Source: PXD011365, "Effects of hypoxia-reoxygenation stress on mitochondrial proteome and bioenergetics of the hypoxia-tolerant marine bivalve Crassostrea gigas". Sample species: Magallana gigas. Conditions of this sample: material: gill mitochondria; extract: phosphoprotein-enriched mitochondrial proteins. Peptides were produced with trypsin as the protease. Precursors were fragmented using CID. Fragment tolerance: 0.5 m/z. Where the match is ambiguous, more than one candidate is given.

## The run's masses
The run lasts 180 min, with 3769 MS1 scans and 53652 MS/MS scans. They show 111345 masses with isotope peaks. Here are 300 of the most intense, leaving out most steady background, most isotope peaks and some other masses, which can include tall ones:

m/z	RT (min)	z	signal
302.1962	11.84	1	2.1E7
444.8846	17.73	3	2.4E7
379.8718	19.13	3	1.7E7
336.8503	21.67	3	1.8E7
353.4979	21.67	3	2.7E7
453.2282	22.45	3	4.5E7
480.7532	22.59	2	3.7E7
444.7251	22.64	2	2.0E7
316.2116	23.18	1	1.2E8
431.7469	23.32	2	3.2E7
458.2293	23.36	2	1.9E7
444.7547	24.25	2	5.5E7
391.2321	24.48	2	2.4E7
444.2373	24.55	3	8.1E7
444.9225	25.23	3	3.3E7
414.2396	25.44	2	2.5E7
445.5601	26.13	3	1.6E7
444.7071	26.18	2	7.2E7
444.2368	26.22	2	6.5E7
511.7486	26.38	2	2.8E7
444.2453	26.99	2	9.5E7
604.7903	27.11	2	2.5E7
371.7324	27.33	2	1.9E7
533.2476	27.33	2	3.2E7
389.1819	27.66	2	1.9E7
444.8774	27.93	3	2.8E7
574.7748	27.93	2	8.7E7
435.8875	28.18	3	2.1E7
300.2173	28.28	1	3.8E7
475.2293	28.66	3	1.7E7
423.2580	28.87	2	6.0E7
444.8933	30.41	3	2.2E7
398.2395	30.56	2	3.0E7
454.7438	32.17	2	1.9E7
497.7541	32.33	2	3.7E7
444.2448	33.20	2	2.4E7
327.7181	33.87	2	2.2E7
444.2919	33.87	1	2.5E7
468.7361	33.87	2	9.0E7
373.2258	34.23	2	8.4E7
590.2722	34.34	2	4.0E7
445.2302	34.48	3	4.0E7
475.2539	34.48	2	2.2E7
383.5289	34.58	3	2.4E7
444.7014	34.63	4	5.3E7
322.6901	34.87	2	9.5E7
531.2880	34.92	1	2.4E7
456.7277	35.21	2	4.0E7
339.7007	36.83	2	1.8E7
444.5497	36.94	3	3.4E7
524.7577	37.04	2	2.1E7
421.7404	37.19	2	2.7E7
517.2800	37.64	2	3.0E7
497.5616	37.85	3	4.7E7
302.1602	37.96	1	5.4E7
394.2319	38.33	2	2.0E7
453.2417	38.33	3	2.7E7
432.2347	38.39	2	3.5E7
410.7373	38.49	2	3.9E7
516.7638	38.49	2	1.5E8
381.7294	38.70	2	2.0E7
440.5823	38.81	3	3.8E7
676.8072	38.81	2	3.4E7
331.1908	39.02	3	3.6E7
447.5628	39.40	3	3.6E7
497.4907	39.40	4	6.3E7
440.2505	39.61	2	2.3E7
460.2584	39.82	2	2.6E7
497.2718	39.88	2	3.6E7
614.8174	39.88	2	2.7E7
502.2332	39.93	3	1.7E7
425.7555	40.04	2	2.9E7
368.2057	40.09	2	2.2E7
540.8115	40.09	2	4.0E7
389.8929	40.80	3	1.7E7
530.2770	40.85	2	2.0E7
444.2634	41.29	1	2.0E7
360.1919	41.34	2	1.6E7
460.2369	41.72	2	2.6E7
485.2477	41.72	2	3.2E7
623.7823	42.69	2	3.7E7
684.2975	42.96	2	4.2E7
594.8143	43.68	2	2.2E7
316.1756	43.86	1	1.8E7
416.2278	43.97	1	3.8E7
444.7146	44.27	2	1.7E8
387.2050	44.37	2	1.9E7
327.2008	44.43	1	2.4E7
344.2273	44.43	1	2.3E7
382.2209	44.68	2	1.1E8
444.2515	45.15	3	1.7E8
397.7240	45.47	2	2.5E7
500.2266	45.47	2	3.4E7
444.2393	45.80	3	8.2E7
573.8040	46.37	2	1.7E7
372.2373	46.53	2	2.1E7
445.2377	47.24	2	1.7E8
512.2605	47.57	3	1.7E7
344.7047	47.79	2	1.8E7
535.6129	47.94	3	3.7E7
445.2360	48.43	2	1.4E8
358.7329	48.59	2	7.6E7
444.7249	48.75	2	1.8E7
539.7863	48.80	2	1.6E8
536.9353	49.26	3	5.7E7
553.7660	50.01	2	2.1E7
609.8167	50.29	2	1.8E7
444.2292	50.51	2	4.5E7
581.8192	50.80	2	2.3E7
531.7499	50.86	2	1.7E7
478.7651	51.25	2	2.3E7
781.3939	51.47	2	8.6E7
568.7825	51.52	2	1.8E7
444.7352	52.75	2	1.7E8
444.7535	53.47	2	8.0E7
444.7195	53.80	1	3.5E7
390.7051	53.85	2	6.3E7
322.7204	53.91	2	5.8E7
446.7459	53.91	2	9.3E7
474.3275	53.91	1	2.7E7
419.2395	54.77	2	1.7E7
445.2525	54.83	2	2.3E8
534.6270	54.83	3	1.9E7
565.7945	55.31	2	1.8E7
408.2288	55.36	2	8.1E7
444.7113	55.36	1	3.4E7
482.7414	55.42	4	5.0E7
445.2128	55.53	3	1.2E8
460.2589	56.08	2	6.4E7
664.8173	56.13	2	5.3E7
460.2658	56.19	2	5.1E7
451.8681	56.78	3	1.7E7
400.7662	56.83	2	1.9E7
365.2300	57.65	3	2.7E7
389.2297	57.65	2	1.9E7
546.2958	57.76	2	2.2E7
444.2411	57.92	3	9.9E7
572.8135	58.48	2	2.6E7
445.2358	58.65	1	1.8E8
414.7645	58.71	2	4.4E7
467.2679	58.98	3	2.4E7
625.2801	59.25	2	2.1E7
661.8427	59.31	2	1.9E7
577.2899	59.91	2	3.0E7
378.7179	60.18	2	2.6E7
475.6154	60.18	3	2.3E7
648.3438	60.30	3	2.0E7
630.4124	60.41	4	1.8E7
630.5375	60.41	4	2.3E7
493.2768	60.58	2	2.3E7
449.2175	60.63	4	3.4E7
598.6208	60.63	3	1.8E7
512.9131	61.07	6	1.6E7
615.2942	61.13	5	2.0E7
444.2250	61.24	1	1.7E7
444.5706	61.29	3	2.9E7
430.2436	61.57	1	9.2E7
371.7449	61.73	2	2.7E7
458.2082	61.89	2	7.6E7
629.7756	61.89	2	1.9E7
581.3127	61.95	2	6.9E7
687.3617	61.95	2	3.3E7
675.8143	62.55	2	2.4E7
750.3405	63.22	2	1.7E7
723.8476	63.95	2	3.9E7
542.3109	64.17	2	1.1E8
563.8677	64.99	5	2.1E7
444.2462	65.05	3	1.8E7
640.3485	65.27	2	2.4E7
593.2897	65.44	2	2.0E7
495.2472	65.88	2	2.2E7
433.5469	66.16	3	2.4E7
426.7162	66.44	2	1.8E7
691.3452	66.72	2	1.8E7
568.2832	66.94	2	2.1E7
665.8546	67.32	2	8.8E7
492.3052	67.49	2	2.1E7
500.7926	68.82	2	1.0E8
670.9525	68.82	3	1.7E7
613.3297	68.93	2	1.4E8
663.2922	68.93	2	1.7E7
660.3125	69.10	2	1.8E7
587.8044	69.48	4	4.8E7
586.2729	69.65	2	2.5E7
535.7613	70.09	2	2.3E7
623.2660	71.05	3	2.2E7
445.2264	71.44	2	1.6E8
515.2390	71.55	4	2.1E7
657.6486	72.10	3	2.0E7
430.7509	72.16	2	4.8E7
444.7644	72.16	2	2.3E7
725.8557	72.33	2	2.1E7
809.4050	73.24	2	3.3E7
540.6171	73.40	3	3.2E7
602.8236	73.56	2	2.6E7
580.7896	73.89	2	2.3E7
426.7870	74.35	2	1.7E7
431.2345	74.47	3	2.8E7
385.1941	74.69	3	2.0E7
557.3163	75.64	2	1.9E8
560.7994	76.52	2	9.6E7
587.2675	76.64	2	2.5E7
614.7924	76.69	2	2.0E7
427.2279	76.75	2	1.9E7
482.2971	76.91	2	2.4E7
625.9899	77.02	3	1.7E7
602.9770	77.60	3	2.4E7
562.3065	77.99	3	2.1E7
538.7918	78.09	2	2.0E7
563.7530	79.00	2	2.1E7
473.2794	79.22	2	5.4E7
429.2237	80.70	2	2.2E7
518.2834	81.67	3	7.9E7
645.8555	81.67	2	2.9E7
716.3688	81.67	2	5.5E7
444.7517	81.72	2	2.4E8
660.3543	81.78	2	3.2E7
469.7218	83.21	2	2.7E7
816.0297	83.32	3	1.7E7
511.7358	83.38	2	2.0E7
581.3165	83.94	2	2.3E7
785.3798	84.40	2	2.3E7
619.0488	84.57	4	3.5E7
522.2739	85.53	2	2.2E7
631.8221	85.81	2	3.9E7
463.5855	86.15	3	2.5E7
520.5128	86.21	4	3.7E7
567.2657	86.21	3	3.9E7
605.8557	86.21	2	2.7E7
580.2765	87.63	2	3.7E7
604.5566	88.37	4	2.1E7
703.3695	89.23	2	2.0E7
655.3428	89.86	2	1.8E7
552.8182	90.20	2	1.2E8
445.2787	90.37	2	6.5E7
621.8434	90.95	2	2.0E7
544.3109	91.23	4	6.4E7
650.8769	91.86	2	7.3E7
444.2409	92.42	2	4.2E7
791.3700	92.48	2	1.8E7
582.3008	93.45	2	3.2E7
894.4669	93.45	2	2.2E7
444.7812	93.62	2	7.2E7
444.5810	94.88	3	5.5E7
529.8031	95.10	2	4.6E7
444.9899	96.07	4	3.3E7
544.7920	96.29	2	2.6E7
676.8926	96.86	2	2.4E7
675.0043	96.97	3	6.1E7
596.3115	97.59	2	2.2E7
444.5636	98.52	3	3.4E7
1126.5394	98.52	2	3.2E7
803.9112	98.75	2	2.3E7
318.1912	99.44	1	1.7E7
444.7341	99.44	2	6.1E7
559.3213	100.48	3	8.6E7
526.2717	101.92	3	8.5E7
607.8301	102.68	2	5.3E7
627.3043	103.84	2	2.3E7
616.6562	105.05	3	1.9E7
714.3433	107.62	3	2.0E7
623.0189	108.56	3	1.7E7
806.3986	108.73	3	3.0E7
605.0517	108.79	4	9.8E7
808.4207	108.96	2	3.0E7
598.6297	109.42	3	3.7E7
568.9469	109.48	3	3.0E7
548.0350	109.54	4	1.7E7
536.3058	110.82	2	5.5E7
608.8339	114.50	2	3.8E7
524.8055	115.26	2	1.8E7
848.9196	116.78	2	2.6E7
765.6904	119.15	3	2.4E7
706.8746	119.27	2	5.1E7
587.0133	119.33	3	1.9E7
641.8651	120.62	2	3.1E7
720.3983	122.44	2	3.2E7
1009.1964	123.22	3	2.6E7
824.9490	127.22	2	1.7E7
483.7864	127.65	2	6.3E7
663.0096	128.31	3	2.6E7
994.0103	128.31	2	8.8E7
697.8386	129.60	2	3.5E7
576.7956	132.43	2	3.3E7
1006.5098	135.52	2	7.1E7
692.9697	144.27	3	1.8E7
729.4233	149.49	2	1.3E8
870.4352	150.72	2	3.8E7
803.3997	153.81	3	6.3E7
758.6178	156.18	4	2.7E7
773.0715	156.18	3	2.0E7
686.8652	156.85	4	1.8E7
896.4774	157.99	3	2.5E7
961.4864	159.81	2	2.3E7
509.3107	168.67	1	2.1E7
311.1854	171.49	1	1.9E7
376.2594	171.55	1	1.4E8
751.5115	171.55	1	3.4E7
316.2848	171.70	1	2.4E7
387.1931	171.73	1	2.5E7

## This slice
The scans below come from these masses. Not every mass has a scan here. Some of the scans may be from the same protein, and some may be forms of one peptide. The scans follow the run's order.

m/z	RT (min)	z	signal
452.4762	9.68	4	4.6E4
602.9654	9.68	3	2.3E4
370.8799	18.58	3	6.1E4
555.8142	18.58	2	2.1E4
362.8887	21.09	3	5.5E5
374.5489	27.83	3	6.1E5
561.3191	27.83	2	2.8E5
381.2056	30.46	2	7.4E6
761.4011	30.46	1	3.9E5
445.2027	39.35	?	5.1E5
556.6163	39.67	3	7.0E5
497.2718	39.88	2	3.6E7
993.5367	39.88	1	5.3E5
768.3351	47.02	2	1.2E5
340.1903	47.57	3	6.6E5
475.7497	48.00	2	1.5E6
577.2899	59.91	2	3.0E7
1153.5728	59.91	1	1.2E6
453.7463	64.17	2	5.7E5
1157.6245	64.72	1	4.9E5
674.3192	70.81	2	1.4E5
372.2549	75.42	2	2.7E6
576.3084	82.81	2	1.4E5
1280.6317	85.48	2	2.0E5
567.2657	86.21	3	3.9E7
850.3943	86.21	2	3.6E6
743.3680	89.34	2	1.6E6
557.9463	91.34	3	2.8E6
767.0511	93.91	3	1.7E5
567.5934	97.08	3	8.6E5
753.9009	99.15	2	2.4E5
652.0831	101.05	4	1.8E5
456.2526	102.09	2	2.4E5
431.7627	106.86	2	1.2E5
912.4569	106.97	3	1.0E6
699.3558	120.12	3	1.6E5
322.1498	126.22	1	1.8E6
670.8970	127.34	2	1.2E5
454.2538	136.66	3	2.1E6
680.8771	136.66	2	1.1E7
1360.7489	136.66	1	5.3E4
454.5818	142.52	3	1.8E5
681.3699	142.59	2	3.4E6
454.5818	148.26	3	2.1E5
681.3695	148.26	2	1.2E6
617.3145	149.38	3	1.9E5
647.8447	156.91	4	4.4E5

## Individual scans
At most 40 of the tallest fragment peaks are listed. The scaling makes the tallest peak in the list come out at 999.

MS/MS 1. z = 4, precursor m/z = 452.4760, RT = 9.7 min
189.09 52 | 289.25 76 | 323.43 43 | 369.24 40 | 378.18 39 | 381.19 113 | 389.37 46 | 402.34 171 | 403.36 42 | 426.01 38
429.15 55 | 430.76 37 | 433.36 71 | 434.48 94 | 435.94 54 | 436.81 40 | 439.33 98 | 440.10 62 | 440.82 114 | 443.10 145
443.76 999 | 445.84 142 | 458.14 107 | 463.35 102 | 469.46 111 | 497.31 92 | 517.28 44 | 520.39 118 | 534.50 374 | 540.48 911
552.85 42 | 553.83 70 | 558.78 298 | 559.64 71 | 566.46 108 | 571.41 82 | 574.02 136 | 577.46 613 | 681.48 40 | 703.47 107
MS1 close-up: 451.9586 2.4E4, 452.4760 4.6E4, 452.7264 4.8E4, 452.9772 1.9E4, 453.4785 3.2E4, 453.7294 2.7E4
Interpreted peaks: y13^3 540.48, y3 402.34, b12^3 469.46, y9^2 566.46, b12^2 703.47, y2 289.25, b2 189.09, b7^2 389.37, y5^2 323.43, y3 isotope 403.36, y11^2 681.48
Proposed peptide: STEKTETEKQNELNR (99%)

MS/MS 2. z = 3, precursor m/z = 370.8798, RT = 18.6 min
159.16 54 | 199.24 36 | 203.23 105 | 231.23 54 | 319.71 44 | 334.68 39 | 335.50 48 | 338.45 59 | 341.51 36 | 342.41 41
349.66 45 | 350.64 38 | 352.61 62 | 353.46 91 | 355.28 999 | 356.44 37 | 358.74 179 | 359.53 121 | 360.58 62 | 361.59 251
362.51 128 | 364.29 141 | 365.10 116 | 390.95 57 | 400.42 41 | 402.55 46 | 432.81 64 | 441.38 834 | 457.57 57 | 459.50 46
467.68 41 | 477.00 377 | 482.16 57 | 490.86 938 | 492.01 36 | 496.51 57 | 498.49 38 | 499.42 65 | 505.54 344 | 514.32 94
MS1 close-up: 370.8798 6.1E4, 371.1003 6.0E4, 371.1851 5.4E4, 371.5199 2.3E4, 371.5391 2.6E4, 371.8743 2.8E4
Interpreted peaks: y7^2 355.28, y9^2 441.38, y10^2 477.00, y11^2 505.54, b2 159.16
Proposed peptide: TGATALHVAAAK (98%)

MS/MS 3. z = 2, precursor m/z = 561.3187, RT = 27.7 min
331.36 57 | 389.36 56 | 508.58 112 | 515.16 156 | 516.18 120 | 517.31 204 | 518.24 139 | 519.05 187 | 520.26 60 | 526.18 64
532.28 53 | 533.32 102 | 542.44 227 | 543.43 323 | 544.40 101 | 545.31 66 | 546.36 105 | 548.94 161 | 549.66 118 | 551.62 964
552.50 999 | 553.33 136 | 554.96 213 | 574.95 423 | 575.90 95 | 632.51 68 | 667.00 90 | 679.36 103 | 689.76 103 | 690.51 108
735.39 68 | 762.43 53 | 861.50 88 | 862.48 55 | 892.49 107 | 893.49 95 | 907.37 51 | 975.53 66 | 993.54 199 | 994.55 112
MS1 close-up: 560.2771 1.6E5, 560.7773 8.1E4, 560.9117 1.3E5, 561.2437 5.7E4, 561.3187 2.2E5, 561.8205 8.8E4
Interpreted peaks: p-H2O^2 552.50, y9 993.54, y9 isotope 994.55, y8 892.49, y5 546.36, b8 861.50, b8 isotope 862.48, b7 762.43
Proposed peptide: KTAFQSVVNK (99%)

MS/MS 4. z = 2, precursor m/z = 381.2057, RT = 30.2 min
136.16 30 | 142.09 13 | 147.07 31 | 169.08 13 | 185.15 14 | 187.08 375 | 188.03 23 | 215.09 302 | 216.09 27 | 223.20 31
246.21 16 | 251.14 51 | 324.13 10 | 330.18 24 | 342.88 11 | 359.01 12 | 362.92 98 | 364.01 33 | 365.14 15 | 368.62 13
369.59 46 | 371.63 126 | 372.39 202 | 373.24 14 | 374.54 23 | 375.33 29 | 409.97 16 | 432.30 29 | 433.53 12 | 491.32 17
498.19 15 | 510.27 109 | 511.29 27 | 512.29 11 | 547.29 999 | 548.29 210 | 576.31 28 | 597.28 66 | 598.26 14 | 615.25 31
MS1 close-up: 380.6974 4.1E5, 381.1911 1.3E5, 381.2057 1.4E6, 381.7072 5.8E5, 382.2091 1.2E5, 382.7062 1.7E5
Interpreted peaks: y5 547.29, a2 187.08, b2 215.09, y5 isotope 548.29, p-H2O^2 372.39, b6-H2O 597.28, y1 147.07, b6 615.25, y4 432.30, b3 330.18, b6-H2O isotope 598.26
Proposed peptide: DVDSVVK (95%)

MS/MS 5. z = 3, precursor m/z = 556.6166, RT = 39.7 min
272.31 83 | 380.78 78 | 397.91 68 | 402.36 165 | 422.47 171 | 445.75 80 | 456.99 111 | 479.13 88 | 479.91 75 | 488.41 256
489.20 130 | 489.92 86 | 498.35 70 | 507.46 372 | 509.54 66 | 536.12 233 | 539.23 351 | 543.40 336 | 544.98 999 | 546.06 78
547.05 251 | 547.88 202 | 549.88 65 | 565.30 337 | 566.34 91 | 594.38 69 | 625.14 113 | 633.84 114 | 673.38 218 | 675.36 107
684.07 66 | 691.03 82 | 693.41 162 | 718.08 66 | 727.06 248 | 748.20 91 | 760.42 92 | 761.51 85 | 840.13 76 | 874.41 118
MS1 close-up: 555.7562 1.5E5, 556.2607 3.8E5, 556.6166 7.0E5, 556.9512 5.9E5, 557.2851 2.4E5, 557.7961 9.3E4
Interpreted peaks: y4 565.30, b11-H2O^2 543.40, b10^2 488.41, b7 673.38, y3 402.36, y5 693.41, b9 874.41, b12^2 or y11^2 633.84, y5-H2O or y12-H2O^2 675.36, b8 760.42, y4 isotope 566.34, b13^2 691.03, y7-H2O^2 445.75, b8^2 380.78, y8^2 498.35, y6^2 397.91
Proposed peptide: KGDTGTISNTQYNIR (99%)

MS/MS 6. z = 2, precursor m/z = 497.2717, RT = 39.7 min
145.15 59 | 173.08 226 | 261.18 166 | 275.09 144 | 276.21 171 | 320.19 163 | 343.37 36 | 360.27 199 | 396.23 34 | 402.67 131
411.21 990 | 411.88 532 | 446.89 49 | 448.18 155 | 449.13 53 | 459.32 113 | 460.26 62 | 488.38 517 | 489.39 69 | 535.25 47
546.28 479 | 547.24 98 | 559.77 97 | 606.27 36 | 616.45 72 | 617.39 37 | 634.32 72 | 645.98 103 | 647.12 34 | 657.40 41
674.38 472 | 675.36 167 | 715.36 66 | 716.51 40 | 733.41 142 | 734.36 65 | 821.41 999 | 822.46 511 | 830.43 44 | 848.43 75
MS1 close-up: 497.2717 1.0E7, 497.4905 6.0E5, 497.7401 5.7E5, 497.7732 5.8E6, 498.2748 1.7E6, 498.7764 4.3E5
Against scan 3, this peptide measures about 128.09 Da lighter. Recurring here: scan 3's y5. Moved by the same mass: that scan's b7 to 634.32 (b6 here), b8 to 733.41 (b7 here).
Interpreted peaks: y7 821.41, y7^2 411.21, p-H2O^2 488.38, y7 isotope 822.46, y5 546.28, y6 674.38, b2 173.08, y3 360.27, y6 isotope 675.36, y2 261.18, b3 320.19, b4 448.18, b7 733.41, y4 459.32, y5 isotope 547.24, b6-H2O 616.45, b6 634.32, b7-H2O 715.36, b7 isotope 734.36, a2 145.15, b4 isotope 449.13, y8^2 446.89, b5 535.25, b8-NH3 830.43, y6-NH3 657.40, a6 606.27
Proposed peptide: TAFQSVVNK (99%)

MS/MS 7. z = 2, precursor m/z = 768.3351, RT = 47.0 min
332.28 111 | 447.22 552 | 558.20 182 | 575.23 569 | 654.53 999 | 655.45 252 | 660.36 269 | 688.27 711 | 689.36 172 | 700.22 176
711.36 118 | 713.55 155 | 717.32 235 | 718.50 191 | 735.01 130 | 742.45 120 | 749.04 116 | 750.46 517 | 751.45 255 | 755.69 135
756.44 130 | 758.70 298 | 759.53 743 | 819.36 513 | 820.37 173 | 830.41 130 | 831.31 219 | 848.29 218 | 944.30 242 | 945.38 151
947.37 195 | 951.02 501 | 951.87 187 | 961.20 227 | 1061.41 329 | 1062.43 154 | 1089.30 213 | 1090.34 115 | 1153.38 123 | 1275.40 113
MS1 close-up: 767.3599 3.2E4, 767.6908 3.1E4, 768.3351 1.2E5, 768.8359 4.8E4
Interpreted peaks: p-H2O^2 759.53, y6 688.27, y5 575.23, y4 447.22, y7 819.36, y9 1061.41, y11^2 660.36, b8-NH3 944.30, b6 717.32, b8 961.20, b7-NH3 831.31, b7 848.29, b9 1089.30, y8 947.37, y5-NH3 558.20, b6-NH3 700.22, y7 isotope 820.37, y6 isotope 689.36, y9 isotope 1062.43, b8-NH3 isotope 945.38, b9 isotope 1090.34, b11 1275.40
Proposed peptide: SEEENQMLQDANK (99%)

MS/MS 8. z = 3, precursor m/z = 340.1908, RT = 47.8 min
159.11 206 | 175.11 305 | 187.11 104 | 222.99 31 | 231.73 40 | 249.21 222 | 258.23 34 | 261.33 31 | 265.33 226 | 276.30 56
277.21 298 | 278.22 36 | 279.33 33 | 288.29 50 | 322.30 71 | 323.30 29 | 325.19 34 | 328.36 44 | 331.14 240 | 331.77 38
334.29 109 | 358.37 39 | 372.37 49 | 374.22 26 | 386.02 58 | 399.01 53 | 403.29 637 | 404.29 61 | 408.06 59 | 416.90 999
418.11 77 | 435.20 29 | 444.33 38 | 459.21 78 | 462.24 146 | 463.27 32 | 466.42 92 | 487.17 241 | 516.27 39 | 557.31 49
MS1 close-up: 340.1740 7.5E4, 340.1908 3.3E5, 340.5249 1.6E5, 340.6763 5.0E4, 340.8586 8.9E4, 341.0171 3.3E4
Interpreted peaks: y6^2 416.90, imm. W 159.11, y3 462.24, p-H2O^3 334.29, b2 187.11, y7^2 466.42, y2 276.30, y4^2 288.29, y3 isotope 463.27
Proposed peptide: SVKELWEK (98%)

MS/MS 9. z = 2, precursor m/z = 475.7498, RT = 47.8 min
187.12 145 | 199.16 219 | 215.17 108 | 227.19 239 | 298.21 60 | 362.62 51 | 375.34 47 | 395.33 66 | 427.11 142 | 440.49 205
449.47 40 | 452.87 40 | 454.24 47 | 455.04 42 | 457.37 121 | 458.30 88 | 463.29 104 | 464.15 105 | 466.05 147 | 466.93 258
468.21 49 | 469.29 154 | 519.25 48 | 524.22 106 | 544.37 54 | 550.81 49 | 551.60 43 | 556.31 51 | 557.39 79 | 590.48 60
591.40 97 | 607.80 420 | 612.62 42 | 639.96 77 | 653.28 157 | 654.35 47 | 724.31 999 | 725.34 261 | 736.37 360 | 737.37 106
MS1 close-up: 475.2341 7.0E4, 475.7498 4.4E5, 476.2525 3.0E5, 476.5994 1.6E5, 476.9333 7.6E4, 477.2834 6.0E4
Interpreted peaks: y6 724.31, y6 isotope 725.34, p-H2O^2 466.93, b2 227.19, a2 199.16, y5 653.28, b4 427.11, y2-NH3 215.17, y4 524.22, y3 395.33, b3 298.21, b5 556.31, y6^2 362.62, y5 isotope 654.35
Proposed peptide: LLAEEYGR (98%)

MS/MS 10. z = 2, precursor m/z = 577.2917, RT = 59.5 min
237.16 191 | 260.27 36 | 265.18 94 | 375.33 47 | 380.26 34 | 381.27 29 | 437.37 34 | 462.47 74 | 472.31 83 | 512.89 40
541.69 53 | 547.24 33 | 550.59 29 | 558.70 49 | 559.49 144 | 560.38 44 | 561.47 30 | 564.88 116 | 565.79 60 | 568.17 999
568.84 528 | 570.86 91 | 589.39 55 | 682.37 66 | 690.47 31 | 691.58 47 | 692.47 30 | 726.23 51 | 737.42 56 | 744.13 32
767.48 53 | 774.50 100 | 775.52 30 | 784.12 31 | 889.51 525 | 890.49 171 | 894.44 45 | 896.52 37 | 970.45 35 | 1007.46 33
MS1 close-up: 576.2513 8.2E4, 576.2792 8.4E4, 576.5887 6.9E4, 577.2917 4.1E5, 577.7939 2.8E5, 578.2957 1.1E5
Interpreted peaks: p-H2O^2 568.17, y8 889.51, a2 237.16, y8 isotope 890.49, y7 774.50, b2 265.18, y5 589.39, y3 375.33, b8 894.44, y2 260.27, b3 380.26, b5-H2O 547.24, b9 1007.46, y7 isotope 775.52
Proposed peptide: TYN(deam)GQTLDLK (99%)

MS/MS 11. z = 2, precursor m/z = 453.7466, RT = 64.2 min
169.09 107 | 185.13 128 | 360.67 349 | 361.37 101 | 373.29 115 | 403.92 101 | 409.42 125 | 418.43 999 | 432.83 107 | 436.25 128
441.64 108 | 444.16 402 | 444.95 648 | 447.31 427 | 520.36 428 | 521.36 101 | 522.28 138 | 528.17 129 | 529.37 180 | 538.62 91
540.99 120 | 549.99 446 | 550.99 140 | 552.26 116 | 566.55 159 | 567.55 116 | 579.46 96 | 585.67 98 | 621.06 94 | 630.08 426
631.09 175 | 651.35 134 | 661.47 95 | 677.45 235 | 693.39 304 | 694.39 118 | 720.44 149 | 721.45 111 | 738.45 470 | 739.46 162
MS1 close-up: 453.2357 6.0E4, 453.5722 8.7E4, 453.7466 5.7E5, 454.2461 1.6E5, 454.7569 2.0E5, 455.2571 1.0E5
Interpreted peaks: y7^2 418.43, p-H2O^2 444.95, y6 738.45, y4 520.36, y6 isotope 739.46, y6-H2O 720.44, y5 651.35, y3 373.29, b2 169.09, y4 isotope 521.36
Proposed peptide: APSMFVVR (99%)

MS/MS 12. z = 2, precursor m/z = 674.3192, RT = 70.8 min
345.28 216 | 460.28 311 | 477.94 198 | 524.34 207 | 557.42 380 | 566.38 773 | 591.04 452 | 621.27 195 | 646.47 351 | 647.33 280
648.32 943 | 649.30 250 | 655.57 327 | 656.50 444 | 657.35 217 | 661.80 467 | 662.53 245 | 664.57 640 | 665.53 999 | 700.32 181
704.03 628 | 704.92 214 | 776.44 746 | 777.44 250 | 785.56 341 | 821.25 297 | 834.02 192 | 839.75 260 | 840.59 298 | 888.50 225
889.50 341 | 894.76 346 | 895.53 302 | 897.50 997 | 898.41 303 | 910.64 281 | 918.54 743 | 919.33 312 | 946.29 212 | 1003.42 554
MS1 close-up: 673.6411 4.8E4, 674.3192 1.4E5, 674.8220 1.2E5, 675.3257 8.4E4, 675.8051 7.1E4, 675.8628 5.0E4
Interpreted peaks: p-H2O^2 665.53, y6 648.32, y11^2 566.38, y7 776.44, y10 or b10 1003.42, y8 889.50, y4 460.28, y6 isotope 649.30, y7 isotope 777.44, b9 888.50, y3 345.28, b7 700.32
Proposed peptide: TDQGGLQGMDLGR (99%)

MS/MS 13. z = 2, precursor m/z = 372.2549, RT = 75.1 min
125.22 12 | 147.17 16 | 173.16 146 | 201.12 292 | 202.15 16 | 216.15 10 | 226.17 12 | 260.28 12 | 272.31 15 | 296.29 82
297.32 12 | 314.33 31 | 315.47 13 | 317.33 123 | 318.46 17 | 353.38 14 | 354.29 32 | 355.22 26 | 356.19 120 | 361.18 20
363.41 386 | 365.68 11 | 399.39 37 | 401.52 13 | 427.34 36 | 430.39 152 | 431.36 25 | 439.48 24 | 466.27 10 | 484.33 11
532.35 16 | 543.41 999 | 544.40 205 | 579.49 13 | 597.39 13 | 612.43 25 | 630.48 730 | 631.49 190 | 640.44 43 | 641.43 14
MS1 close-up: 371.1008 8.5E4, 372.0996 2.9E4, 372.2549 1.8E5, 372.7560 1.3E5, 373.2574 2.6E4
Interpreted peaks: y5 543.41, y6 630.48, p-H2O^2 363.41, b2 201.12, y5 isotope 544.40, y6 isotope 631.49, y4 430.39, a2 173.16, y3 317.33, b3-H2O 296.29, a4 399.39, b4 427.34, b3 314.33, y4 isotope 431.36, y6-H2O 612.43
Proposed peptide: ISLIGLK (95%); ISLLGLK (5%)
The sequence fits with Ile and with Leu.

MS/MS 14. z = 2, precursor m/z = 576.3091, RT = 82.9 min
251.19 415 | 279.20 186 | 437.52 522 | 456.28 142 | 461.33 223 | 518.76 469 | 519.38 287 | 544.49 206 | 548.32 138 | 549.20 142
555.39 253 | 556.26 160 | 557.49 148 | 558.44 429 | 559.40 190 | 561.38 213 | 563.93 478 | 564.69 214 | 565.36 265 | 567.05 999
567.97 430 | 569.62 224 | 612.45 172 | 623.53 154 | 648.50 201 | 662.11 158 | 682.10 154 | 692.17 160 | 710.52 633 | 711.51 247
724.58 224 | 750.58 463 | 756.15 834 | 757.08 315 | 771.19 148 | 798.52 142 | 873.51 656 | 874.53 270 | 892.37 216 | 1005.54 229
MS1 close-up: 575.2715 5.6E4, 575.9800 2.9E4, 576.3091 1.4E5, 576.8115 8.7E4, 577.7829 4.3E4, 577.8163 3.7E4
Interpreted peaks: p-H2O^2 567.05, y7 873.51, y6 710.52, y7^2 437.52, y8^2 518.76, a2 251.19, y7 isotope 874.53, y6 isotope 711.51, b8 1005.54, b7 892.37, b2 279.20, y5 623.53
Proposed peptide: DYYSHLLLK (99%)

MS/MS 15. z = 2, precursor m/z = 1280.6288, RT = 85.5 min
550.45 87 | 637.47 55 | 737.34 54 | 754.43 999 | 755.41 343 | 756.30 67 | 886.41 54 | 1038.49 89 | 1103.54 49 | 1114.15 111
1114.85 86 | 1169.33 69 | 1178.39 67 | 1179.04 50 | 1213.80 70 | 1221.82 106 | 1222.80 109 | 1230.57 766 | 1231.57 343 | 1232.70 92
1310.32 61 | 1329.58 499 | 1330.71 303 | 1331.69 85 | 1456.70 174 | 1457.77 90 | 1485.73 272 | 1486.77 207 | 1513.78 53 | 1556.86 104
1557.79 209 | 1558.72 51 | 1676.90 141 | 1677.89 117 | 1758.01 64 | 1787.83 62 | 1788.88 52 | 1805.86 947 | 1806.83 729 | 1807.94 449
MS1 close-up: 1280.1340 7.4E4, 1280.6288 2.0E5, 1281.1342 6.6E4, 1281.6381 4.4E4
Interpreted peaks: y7 754.43, b17 1805.86, b12 1230.57, b17 isotope 1806.83, y12 1329.58, b12 isotope 1231.57, y7 isotope 755.41, y12 isotope 1330.71, y13 1485.73, y13 isotope 1486.77, b14 1456.70, b16 1676.90, b16 isotope 1677.89, b21^2 1114.15, b23^2 1221.82, y14 1556.86, b14 isotope 1457.77, b12-NH3 1213.80, b22^2 1178.39, b17-H2O 1787.83, b9-H2O 886.41, y7-NH3 737.34, b15 1513.78, y10 1103.54
Proposed peptide: TVITDSGETVARPEGYEPPVQQSV picked at isotope +1 (35%); TVITDSGETVARPEGYEPPVQQ(deam)SV (30%); TVITDSGETVARPEGYEPPVQ(deam)QSV (20%)

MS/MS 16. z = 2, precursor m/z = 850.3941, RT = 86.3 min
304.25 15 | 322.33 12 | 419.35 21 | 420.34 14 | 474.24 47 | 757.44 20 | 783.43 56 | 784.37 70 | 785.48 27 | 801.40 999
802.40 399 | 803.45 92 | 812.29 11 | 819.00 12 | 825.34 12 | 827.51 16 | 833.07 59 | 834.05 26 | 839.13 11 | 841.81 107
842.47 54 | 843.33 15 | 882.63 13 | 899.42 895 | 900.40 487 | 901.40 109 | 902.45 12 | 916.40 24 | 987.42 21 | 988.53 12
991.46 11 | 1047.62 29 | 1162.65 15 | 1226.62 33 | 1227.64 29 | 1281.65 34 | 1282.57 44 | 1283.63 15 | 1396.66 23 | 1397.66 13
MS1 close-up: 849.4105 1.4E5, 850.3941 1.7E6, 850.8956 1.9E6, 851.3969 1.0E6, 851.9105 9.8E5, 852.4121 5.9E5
Interpreted peaks: y7 801.40, b7 899.42, b7 isotope 900.40, y7 isotope 802.40, y7-H2O 783.43, y4 474.24, y11 1281.65, b10 1226.62, b10 isotope 1227.64, y8 916.40, y12 1396.66, b3 419.35, y9 987.42, y12 isotope 1397.66, y9 isotope 988.53
Proposed peptide: FRDFFADPTENANR (90%)

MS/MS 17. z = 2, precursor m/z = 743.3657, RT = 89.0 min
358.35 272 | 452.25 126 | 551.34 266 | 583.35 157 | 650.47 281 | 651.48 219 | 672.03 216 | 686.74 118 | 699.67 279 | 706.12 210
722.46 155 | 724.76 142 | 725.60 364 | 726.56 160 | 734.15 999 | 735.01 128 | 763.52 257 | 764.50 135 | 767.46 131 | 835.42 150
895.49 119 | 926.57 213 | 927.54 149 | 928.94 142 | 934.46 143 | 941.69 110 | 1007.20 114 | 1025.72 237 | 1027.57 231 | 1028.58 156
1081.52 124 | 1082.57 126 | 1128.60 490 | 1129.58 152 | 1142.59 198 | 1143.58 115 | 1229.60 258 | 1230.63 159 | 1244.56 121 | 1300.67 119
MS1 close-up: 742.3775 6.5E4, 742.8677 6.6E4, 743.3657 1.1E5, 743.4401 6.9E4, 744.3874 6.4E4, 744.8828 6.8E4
Interpreted peaks: p-H2O^2 734.15, y6 650.47, y13^2 699.67, y5 551.34, y11 1229.60, y7 763.52, y9 1027.57, y8 926.57, y10 1142.59, y11 isotope 1230.63, y9 isotope 1028.58, b7 722.46, b8 835.42, y8 isotope 927.54, b9 934.46, y7 isotope 764.50, b10 1081.52, y12 1300.67, y10 isotope 1143.58
Proposed peptide: SPASDTYIVFGEAK picked at isotope +1 (90%)

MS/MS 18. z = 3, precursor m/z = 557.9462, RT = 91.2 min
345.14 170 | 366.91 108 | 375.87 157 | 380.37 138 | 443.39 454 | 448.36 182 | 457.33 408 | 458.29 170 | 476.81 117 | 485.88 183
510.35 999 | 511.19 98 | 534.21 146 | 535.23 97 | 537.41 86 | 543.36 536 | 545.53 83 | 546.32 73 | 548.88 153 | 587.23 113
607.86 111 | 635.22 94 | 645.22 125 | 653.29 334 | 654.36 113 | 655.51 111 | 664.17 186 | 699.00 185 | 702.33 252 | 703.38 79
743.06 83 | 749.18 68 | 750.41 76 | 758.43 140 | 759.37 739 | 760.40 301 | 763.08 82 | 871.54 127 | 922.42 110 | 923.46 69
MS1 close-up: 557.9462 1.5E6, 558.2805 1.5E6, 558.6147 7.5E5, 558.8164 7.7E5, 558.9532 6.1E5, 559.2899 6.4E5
Interpreted peaks: y9^2 510.35, y7 759.37, b9^2 543.36, b7^2 457.33, b5 653.29, y7 isotope 760.40, y6 702.33, b11^2 664.17, y12^2 699.00, b8^2 485.88, b7-H2O^2 448.36, y3 345.14, y4 458.29, b6^2 375.87, b4-H2O or b9-H2O^2 534.21, y7^2 380.37, b8-H2O^2 476.81, b5 isotope 654.36, y5 587.23, b10^2 607.86, y8 922.42, b5-H2O 635.22, y13^2 763.08, y6 isotope 703.38, b6 750.41, y8 isotope 923.46
Proposed peptide: FKFETPYGDELPTK (99%)

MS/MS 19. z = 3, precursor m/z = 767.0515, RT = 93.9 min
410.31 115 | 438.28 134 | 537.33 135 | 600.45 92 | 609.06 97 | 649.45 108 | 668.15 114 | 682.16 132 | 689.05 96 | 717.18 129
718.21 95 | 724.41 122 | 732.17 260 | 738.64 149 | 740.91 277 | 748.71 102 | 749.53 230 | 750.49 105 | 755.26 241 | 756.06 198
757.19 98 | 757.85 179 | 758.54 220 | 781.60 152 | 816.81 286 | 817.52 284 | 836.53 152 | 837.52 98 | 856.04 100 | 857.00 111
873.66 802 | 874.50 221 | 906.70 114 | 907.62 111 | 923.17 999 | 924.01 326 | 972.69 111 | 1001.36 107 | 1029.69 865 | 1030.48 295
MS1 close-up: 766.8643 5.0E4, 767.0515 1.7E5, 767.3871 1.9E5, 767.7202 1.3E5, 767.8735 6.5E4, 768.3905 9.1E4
Interpreted peaks: y16^2 923.17, y19^2 1029.69, y15^2 873.66, y14^2 816.81, y13^2 781.60, b6-NH3 537.33, b5-NH3 438.28, y12^2 or y20^3 724.41, y17^2 972.69, b7-H2O 649.45, y18^2 1001.36, y10^2 609.06, y11^2 689.05
Proposed peptide: QIGGVVLANAC(cam)GPC(cam)IGQWDRK (99%)

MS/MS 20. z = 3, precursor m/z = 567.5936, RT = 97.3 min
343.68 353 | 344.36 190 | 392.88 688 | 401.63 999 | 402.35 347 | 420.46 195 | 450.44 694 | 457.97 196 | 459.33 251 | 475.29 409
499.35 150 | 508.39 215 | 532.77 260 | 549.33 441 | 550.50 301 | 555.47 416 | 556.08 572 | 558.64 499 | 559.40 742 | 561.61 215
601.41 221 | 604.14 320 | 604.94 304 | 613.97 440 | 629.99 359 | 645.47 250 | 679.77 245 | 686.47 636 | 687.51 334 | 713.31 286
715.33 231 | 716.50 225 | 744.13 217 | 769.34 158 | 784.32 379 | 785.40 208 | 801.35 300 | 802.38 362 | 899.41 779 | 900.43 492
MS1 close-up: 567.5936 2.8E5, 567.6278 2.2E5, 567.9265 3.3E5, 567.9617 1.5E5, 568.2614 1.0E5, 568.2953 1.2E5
Interpreted peaks: y7^2 401.63, b7 899.41, b7^2 450.44, b7 isotope 900.43, b9^2 549.33, b10^2 613.97, y4 475.29, b6 784.32, y7 802.38, y5 604.14, b5 713.31, y8^2 459.33, p-H2O^3 561.61, b6 isotope 785.40
Proposed peptide: FRDFFADPTENAN(deam)R (60%); FRDFFADPTEN(deam)ANR (20%); something else (20%)
Same sequence; the site is what is uncertain.

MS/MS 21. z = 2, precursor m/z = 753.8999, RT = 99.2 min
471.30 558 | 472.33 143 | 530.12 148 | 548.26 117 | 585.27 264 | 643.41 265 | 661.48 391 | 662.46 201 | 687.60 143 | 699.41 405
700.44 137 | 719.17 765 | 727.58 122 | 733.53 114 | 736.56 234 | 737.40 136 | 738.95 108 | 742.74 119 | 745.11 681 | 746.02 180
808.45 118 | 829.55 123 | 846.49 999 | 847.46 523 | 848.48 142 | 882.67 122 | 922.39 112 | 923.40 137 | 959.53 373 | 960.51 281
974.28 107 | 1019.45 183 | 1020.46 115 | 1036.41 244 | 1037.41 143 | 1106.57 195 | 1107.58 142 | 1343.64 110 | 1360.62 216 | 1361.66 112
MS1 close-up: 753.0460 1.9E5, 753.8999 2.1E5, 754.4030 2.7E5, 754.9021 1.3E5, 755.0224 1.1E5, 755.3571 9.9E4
Interpreted peaks: y7 846.49, p-H2O^2 745.11, y4 471.30, y7 isotope 847.46, y6 699.41, b6 661.48, y8 959.53, y8 isotope 960.51, b6-H2O 643.41, y5 585.27, b9 1036.41, b12 1360.62, b6 isotope 662.46, y9 1106.57, b9-NH3 1019.45, y4 isotope 472.33, b9 isotope 1037.41, y9 isotope 1107.58, y6 isotope 700.44, b7 808.45, b5 548.26, b9-NH3 isotope 1020.46, b8 922.39, b12 isotope 1361.66, b12-NH3 1343.64
Proposed peptide: LASEFIFNNPNIK (99%)

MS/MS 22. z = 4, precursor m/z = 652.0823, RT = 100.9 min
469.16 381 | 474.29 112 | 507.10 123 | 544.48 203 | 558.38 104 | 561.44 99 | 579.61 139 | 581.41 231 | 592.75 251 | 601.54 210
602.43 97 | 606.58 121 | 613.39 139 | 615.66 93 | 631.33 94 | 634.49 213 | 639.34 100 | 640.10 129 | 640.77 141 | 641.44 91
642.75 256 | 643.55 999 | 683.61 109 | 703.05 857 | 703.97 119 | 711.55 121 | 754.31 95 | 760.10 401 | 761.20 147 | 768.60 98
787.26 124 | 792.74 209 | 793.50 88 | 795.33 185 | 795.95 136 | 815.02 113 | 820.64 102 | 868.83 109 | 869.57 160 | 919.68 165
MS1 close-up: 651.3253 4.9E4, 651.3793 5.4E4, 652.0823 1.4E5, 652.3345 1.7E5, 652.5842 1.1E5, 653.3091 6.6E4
Interpreted peaks: y12^2 703.05, y13^2 760.10, y12^3 469.16, b11^2 601.54, b10^2 544.48, y14^2 795.33, y16^2 919.68, b8 869.57, y4 474.29, y15^2 868.83, b5 558.38
Proposed peptide: KQGMLPLTFANPADYDKIQPSDR (90%)

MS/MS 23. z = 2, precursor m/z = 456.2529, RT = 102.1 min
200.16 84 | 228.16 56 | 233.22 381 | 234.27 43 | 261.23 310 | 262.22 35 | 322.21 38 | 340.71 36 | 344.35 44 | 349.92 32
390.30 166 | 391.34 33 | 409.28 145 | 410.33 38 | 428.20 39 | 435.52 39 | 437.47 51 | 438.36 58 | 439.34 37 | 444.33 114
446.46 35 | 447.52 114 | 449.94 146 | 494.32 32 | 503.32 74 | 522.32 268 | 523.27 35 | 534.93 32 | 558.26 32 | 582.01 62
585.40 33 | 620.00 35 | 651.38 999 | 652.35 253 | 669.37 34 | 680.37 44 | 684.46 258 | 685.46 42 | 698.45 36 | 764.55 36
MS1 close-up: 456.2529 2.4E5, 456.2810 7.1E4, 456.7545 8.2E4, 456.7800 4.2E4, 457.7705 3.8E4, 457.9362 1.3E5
Interpreted peaks: y5 651.38, a2 233.22, b2 261.23, y4 522.32, y5 isotope 652.35, b3 390.30, y3 409.28, p-H2O^2 447.52, b4 503.32, y2 322.21, y3 isotope 410.33, y6 764.55, y4 isotope 523.27
Proposed peptide: FLELSFR (99%)

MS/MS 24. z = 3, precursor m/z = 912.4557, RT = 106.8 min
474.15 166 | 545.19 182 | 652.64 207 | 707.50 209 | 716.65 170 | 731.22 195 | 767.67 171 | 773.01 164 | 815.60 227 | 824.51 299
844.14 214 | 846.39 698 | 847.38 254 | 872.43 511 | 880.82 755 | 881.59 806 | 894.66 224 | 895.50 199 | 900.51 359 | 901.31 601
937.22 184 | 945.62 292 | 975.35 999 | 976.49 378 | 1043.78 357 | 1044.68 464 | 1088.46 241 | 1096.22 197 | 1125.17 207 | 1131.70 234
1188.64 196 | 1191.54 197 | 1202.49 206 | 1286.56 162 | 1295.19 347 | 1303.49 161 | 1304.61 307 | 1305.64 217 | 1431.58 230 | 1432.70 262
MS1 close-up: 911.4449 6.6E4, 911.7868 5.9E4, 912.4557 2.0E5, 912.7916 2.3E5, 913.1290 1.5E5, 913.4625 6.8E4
Interpreted peaks: y9 975.35, b17^2 880.82, y8 846.39, b17-H2O^2 or b17-NH3^2 872.43, y9 isotope 976.49, y20^2 1043.78, b25^2 1295.19, b12 1304.61, b16^2 824.51, b18^2 945.62, b14 1432.70, y8 isotope 847.38, y10 1088.46, b22^2 1131.70, y14 1431.58, b16-H2O^2 815.60, b12 isotope 1305.64, y11 1202.49, b21^2 1096.22, b11 1191.54, b23^2 1188.64, y7 731.22, y5 545.19, b15^2 767.67, y14^2 or b14^2 716.65, y4 474.15, y15^2 773.01, y12 1303.49
Proposed peptide: GHLDNISNNLLIGATNIEN(deam)GEANNVK (98%)

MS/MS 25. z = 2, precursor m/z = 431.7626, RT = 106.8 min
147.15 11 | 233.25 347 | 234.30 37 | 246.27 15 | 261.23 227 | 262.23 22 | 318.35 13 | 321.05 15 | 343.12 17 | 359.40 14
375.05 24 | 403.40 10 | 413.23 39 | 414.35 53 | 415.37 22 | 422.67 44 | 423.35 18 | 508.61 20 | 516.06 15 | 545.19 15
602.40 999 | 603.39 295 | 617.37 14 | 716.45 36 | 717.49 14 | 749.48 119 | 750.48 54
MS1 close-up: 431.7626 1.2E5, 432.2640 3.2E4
Interpreted peaks: y5 602.40, a2 233.25, y5 isotope 603.39, b2 261.23, y6 749.48, y6 isotope 750.48, p-H2O^2 422.67, b6 716.45, y2 246.27, b6 isotope 717.49, b5 617.37, y1 147.15
Proposed peptide: LFGWIVK (99%)

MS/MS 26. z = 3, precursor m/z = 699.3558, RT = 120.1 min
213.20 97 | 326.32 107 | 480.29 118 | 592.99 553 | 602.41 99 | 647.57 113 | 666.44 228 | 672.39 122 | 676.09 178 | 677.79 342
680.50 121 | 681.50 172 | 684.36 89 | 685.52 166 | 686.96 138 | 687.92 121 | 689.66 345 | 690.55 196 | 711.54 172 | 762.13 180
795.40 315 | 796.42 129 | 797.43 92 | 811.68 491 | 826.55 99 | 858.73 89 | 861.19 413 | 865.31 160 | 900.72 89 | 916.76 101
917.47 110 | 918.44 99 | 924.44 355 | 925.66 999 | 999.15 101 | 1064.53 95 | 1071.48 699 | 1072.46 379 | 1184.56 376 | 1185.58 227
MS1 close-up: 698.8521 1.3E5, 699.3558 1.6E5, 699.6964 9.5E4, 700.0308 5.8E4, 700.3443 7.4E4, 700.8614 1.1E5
Interpreted peaks: y16^2 925.66, y14^2 811.68, y15^2 861.19, b12^2 or y17^3 666.44, y11^2 676.09, y12^2 711.54, y17^2 999.15
Proposed peptide: VFEVSLADLQNDEVSFRK (90%)

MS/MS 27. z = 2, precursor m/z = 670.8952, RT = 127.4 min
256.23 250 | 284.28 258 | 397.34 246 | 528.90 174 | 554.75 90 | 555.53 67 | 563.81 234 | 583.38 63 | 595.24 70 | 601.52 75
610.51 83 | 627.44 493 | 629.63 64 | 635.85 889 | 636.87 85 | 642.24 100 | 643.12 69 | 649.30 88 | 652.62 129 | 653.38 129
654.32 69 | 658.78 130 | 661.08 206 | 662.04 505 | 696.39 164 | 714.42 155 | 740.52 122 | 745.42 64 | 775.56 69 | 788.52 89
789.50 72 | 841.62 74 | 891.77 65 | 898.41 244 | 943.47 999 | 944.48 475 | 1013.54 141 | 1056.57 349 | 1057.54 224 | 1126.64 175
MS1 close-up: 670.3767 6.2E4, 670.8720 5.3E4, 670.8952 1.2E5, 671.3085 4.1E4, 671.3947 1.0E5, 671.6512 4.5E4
Interpreted peaks: p-H2O^2 662.04, y5 627.44, y8 898.41, y10^2 563.81, y10 1126.64, b7-H2O 696.39, b7 714.42, y9 1013.54, y6 740.52, b6 601.52, y7 841.62, b6-H2O 583.38
Proposed peptide: TILDGTLPIEIR (99%)

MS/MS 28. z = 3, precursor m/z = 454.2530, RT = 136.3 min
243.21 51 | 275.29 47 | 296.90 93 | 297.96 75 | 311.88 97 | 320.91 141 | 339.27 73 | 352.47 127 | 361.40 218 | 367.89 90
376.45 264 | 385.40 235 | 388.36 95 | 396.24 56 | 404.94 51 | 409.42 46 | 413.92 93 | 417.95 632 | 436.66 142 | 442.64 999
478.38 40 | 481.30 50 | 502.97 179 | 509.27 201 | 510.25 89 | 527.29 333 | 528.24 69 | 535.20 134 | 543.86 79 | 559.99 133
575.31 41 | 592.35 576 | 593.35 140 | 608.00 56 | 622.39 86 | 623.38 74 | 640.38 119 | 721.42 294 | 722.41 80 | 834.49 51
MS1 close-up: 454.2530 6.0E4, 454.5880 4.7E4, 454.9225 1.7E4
Interpreted peaks: y7^2 417.95, y5 592.35, b5 527.29, y6 721.42, b7-H2O^2 376.45, b7^2 385.40, y6^2 361.40, b5-H2O 509.27, y9^2 502.97, b6^2 320.91, y5 isotope 593.35, y10^2 559.99, b6 640.38, b6-H2O^2 311.88, y3 388.36, y5^2 296.90, b8^2 413.92, b6-H2O 622.39, y6 isotope 722.41, b10^2 543.86, b5 isotope 528.24, b4-H2O 396.24, b2 243.21, b8-H2O^2 404.94, y7 834.49, y2 275.29, y5-NH3 575.31, b9-H2O^2 478.38
Proposed peptide: ELNGILEGFLQK (99%)

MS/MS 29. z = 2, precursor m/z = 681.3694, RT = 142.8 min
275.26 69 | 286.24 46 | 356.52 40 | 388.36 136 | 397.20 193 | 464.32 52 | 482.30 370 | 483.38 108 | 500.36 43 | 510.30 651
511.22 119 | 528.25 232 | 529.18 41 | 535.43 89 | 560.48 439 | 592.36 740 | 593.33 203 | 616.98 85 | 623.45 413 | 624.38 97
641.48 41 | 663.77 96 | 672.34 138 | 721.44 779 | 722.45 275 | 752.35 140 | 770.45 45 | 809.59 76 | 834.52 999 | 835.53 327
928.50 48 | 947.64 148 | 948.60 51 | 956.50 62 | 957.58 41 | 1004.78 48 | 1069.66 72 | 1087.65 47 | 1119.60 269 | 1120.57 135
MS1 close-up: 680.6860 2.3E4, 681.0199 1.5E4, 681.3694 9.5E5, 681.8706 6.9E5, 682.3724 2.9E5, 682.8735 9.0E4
Relative to scan 28, this peptide measures about 0.99 Da heavier. The peaks in common include scan 28's y2, y3, y5, y6, y7 and y10^2.
Interpreted peaks: y7 834.52, y6 721.44, y5 592.36, b5-H2O 510.30, y10^2 560.48, b6-H2O 623.45, y7 isotope 835.53, y6 isotope 722.45, y10 1119.60, b5 528.25, y5 isotope 593.33, b4-H2O 397.20, y8 947.64, b7-H2O 752.35, p-H2O^2 672.34, y3 388.36, y10 isotope 1120.57, y4 535.43, y11^2 616.98, b8-H2O 809.59, b10-H2O 1069.66, y2 275.26, b9-H2O 956.50, y8 isotope 948.60, b10 1087.65, b7 770.45, a5 500.36, b6 641.48, b5 isotope 529.18
Proposed peptide: ELN(deam)GILEGFLQK (98%)

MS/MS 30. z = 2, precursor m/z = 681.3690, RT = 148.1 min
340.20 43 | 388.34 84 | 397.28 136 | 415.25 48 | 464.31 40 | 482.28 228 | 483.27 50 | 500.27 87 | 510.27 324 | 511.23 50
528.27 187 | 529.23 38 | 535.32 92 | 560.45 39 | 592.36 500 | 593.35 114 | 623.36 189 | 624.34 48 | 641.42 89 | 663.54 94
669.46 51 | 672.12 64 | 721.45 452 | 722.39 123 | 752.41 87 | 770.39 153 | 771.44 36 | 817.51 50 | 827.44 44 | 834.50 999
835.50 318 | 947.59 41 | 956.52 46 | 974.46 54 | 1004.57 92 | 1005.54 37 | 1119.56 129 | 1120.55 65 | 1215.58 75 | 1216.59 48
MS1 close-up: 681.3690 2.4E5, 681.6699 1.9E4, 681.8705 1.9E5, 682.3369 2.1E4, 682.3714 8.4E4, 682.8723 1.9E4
The same precursor as scan 29, but 5 min later. Shared peaks include that scan's y3, y4, y5, y6, y7, y8, y10 and y10^2.
Interpreted peaks: y7 834.50, y5 592.36, y6 721.45, b5-H2O 510.27, y7 isotope 835.50, b6-H2O 623.36, b5 528.27, b7 770.39, b4-H2O 397.28, y10 1119.56, y6 isotope 722.39, y5 isotope 593.35, y4 535.32, y9 1004.57, b6 641.42, a5 500.27, b7-H2O 752.41, y3 388.34, b11 1215.58, y10 isotope 1120.55, b9 974.46, y7-NH3 817.51, b11 isotope 1216.59, b4 415.25, b9-H2O 956.52, b8 827.44, b3-H2O 340.20, y8 947.59, y10^2 560.45, b5 isotope 529.23, y9 isotope 1005.54, b7 isotope 771.44
Proposed peptide: ELN(deam)GILEGFLQK (98%)

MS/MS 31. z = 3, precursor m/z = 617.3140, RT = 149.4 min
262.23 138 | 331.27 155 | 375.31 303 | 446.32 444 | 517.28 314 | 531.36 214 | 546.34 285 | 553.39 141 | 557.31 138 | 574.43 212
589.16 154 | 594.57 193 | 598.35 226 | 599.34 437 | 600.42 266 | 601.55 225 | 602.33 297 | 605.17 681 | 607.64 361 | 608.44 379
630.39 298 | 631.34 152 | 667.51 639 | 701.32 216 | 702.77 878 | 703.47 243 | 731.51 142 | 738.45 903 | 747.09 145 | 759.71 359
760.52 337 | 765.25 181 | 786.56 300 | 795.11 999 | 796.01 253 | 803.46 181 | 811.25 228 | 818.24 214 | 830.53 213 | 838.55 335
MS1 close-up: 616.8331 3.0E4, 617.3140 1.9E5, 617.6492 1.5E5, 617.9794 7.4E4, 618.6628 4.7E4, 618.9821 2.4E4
Interpreted peaks: b15^2 795.11, b14^2 738.45, b13^2 702.77, b12^2 667.51, y4 446.32, b16^2 838.55, y5 517.28, y3 375.31, y6 630.39, b10^2 546.34, y8 830.53, y6 isotope 631.34, y14^2 747.09, y2 262.23
Proposed peptide: DIENFSSNIAELAALSR (99%)

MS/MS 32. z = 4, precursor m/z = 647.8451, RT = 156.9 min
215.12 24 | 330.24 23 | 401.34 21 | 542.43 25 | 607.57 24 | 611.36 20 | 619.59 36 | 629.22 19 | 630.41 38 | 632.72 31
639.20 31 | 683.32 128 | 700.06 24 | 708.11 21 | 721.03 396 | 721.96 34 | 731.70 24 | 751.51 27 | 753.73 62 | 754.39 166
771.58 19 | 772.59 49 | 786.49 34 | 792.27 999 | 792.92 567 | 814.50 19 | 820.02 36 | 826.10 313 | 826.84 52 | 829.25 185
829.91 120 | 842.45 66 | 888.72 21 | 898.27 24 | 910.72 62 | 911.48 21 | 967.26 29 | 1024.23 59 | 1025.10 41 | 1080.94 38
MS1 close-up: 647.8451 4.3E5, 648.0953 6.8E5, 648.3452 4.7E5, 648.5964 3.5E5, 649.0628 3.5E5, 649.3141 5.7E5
Interpreted peaks: y20^3 792.27, y18^3 721.03, y21^3 826.10, y14^2 829.25, y17^3 683.32, y15^2 910.72, y17^2 1024.23, y13^2 772.59, y16^2 967.26, b7-H2O 751.51, b2 215.12, b3 330.24, y12^2 708.11
Proposed peptide: LTDVINLYLELMSAHRGEVIC(pam)K (55%); something else (45%)

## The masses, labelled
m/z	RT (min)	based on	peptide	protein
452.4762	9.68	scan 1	STEKTETEKQNELNR	Protein phosphatase 1 regulatory subunit 12B (K1P3Q3)
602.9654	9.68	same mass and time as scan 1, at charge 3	STEKTETEKQNELNR	Protein phosphatase 1 regulatory subunit 12B (K1P3Q3)
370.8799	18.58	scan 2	TGATALHVAAAK	Protein phosphatase 1 regulatory subunit 12B (K1P3Q3)
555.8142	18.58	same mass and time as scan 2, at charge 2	TGATALHVAAAK	Protein phosphatase 1 regulatory subunit 12B (K1P3Q3)
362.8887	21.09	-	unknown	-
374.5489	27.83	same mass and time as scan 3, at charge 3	KTAFQSVVNK	Oligomycin sensitivity conferral protein (A0A8W8J504)
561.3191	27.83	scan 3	KTAFQSVVNK	Oligomycin sensitivity conferral protein (A0A8W8J504)
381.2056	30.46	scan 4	DVDSVVK	CD82 antigen (K1QKW7)
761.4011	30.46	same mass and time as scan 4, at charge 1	DVDSVVK	CD82 antigen (K1QKW7)
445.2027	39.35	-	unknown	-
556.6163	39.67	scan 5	KGDTGTISNTQYNIR	chitin synthase (A0A8W8N3M5)
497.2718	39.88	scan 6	TAFQSVVNK	Oligomycin sensitivity conferral protein (A0A8W8J504)
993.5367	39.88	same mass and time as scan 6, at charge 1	TAFQSVVNK	Oligomycin sensitivity conferral protein (A0A8W8J504)
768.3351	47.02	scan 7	SEEENQMLQDANK	Protein phosphatase 1 regulatory subunit 12B (K1P3Q3)
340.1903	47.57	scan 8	SVKELWEK	Oligomycin sensitivity conferral protein (A0A8W8J504)
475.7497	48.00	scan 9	LLAEEYGR	Hcy-binding domain-containing protein (A0A8W8LQ87)
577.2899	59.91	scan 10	TYN(deam)GQTLDLK	CD82 antigen (K1QKW7)
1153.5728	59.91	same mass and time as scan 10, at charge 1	TYN(deam)GQTLDLK	CD82 antigen (K1QKW7)
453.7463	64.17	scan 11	APSMFVVR	Small ribosomal subunit protein eS1 (A0A8W8MQ51)
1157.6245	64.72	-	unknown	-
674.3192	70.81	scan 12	TDQGGLQGMDLGR	chitin synthase (A0A8W8N3M5)
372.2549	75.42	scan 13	ISLIGLK	Aconitate hydratase, mitochondrial (K1QMY1)
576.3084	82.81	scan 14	DYYSHLLLK	SSD domain-containing protein (A0A8W8MRK1)
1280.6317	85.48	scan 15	TVITDSGETVARPEGYEPPVQQSV picked at isotope +1 (modification uncertain)	Small ribosomal subunit protein eS1 (A0A8W8MQ51)
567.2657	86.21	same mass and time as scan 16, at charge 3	FRDFFADPTENANR	Oligomycin sensitivity conferral protein (A0A8W8J504)
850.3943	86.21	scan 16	FRDFFADPTENANR	Oligomycin sensitivity conferral protein (A0A8W8J504)
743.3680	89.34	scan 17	SPASDTYIVFGEAK picked at isotope +1	NAC-A/B domain-containing protein (A0A8W8NM79)
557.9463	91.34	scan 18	FKFETPYGDELPTK	Aconitate hydratase, mitochondrial (K1QMY1)
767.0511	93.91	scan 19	QIGGVVLANAC(cam)GPC(cam)IGQWDRK	Aconitate hydratase, mitochondrial (K1QMY1)
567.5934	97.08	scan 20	FRDFFADPTENAN(deam)R (uncertain)	Oligomycin sensitivity conferral protein (A0A8W8J504), if the peptide is right
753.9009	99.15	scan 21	LASEFIFNNPNIK	Iron-sulfur cluster assembly 1 homolog, mitochondrial (K1P9S4)
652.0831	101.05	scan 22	KQGMLPLTFANPADYDKIQPSDR	Aconitate hydratase, mitochondrial (K1QMY1)
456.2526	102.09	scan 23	FLELSFR	chitin synthase (A0A8W8N3M5)
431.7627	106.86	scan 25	LFGWIVK	a variant or close relative of chitin synthase (A0A8W8N3M5)
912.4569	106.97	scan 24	GHLDNISNNLLIGATNIEN(deam)GEANNVK	Aconitate hydratase, mitochondrial (K1QMY1)
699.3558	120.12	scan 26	VFEVSLADLQNDEVSFRK	Small ribosomal subunit protein eS1 (A0A8W8MQ51)
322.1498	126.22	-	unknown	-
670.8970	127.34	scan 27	TILDGTLPIEIR	a variant or close relative of chitin synthase (A0A8W8N3M5)
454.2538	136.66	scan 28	ELNGILEGFLQK	Oligomycin sensitivity conferral protein (A0A8W8J504)
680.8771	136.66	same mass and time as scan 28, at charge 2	ELNGILEGFLQK	Oligomycin sensitivity conferral protein (A0A8W8J504)
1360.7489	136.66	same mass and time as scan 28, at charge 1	ELNGILEGFLQK	Oligomycin sensitivity conferral protein (A0A8W8J504)
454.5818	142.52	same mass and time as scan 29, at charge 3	ELN(deam)GILEGFLQK	Oligomycin sensitivity conferral protein (A0A8W8J504)
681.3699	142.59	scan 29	ELN(deam)GILEGFLQK	Oligomycin sensitivity conferral protein (A0A8W8J504)
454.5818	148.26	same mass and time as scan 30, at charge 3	ELN(deam)GILEGFLQK	Oligomycin sensitivity conferral protein (A0A8W8J504)
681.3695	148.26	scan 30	ELN(deam)GILEGFLQK	Oligomycin sensitivity conferral protein (A0A8W8J504)
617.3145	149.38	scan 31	DIENFSSNIAELAALSR	Spectrin beta chain, brain 4 (A0A8W8I7X5)
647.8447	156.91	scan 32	LTDVINLYLELMSAHRGEVIC(pam)K (uncertain)	Oligomycin sensitivity conferral protein (A0A8W8J504), if the peptide is right

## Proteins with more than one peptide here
- Scans 1, 2 and 7: 3 peptides of Protein phosphatase 1 regulatory subunit 12B (CGI_10013111, K1P3Q3, Magallana gigas). These scans cover residues 175-187, 202-213 and 400-414 of its 952 residues.
- Scans 3, 6, 8, 16, 28, 29 and 30: 5 peptides of Oligomycin sensitivity conferral protein (A0A8W8J504, Magallana gigas). These scans cover residues 59-66, 70-83, 85-94 and 152-163 of its 210 residues. Scans 20 and 32 may belong here too.
- Scans 4 and 10: 2 peptides of CD82 antigen (CGI_10023830, K1QKW7, Magallana gigas). These scans cover residues 124-130 and 181-190 of its 338 residues.
- Scans 5, 12, 23, 25 and 27: 5 peptides of chitin synthase (A0A8W8N3M5, Magallana gigas) or of its close relatives.
- Scans 11, 15 and 26: 3 peptides of Small ribosomal subunit protein eS1 (A0A8W8MQ51, Magallana gigas). These scans cover residues 59-66, 90-107 and 263-286 of its 286 residues.
- Scans 13, 18, 19, 22 and 24: 5 peptides of Aconitate hydratase, mitochondrial (CGI_10020381, K1QMY1, Magallana gigas). These scans cover residues 439-459, 523-536, 609-634 and 702-731 of its 783 residues.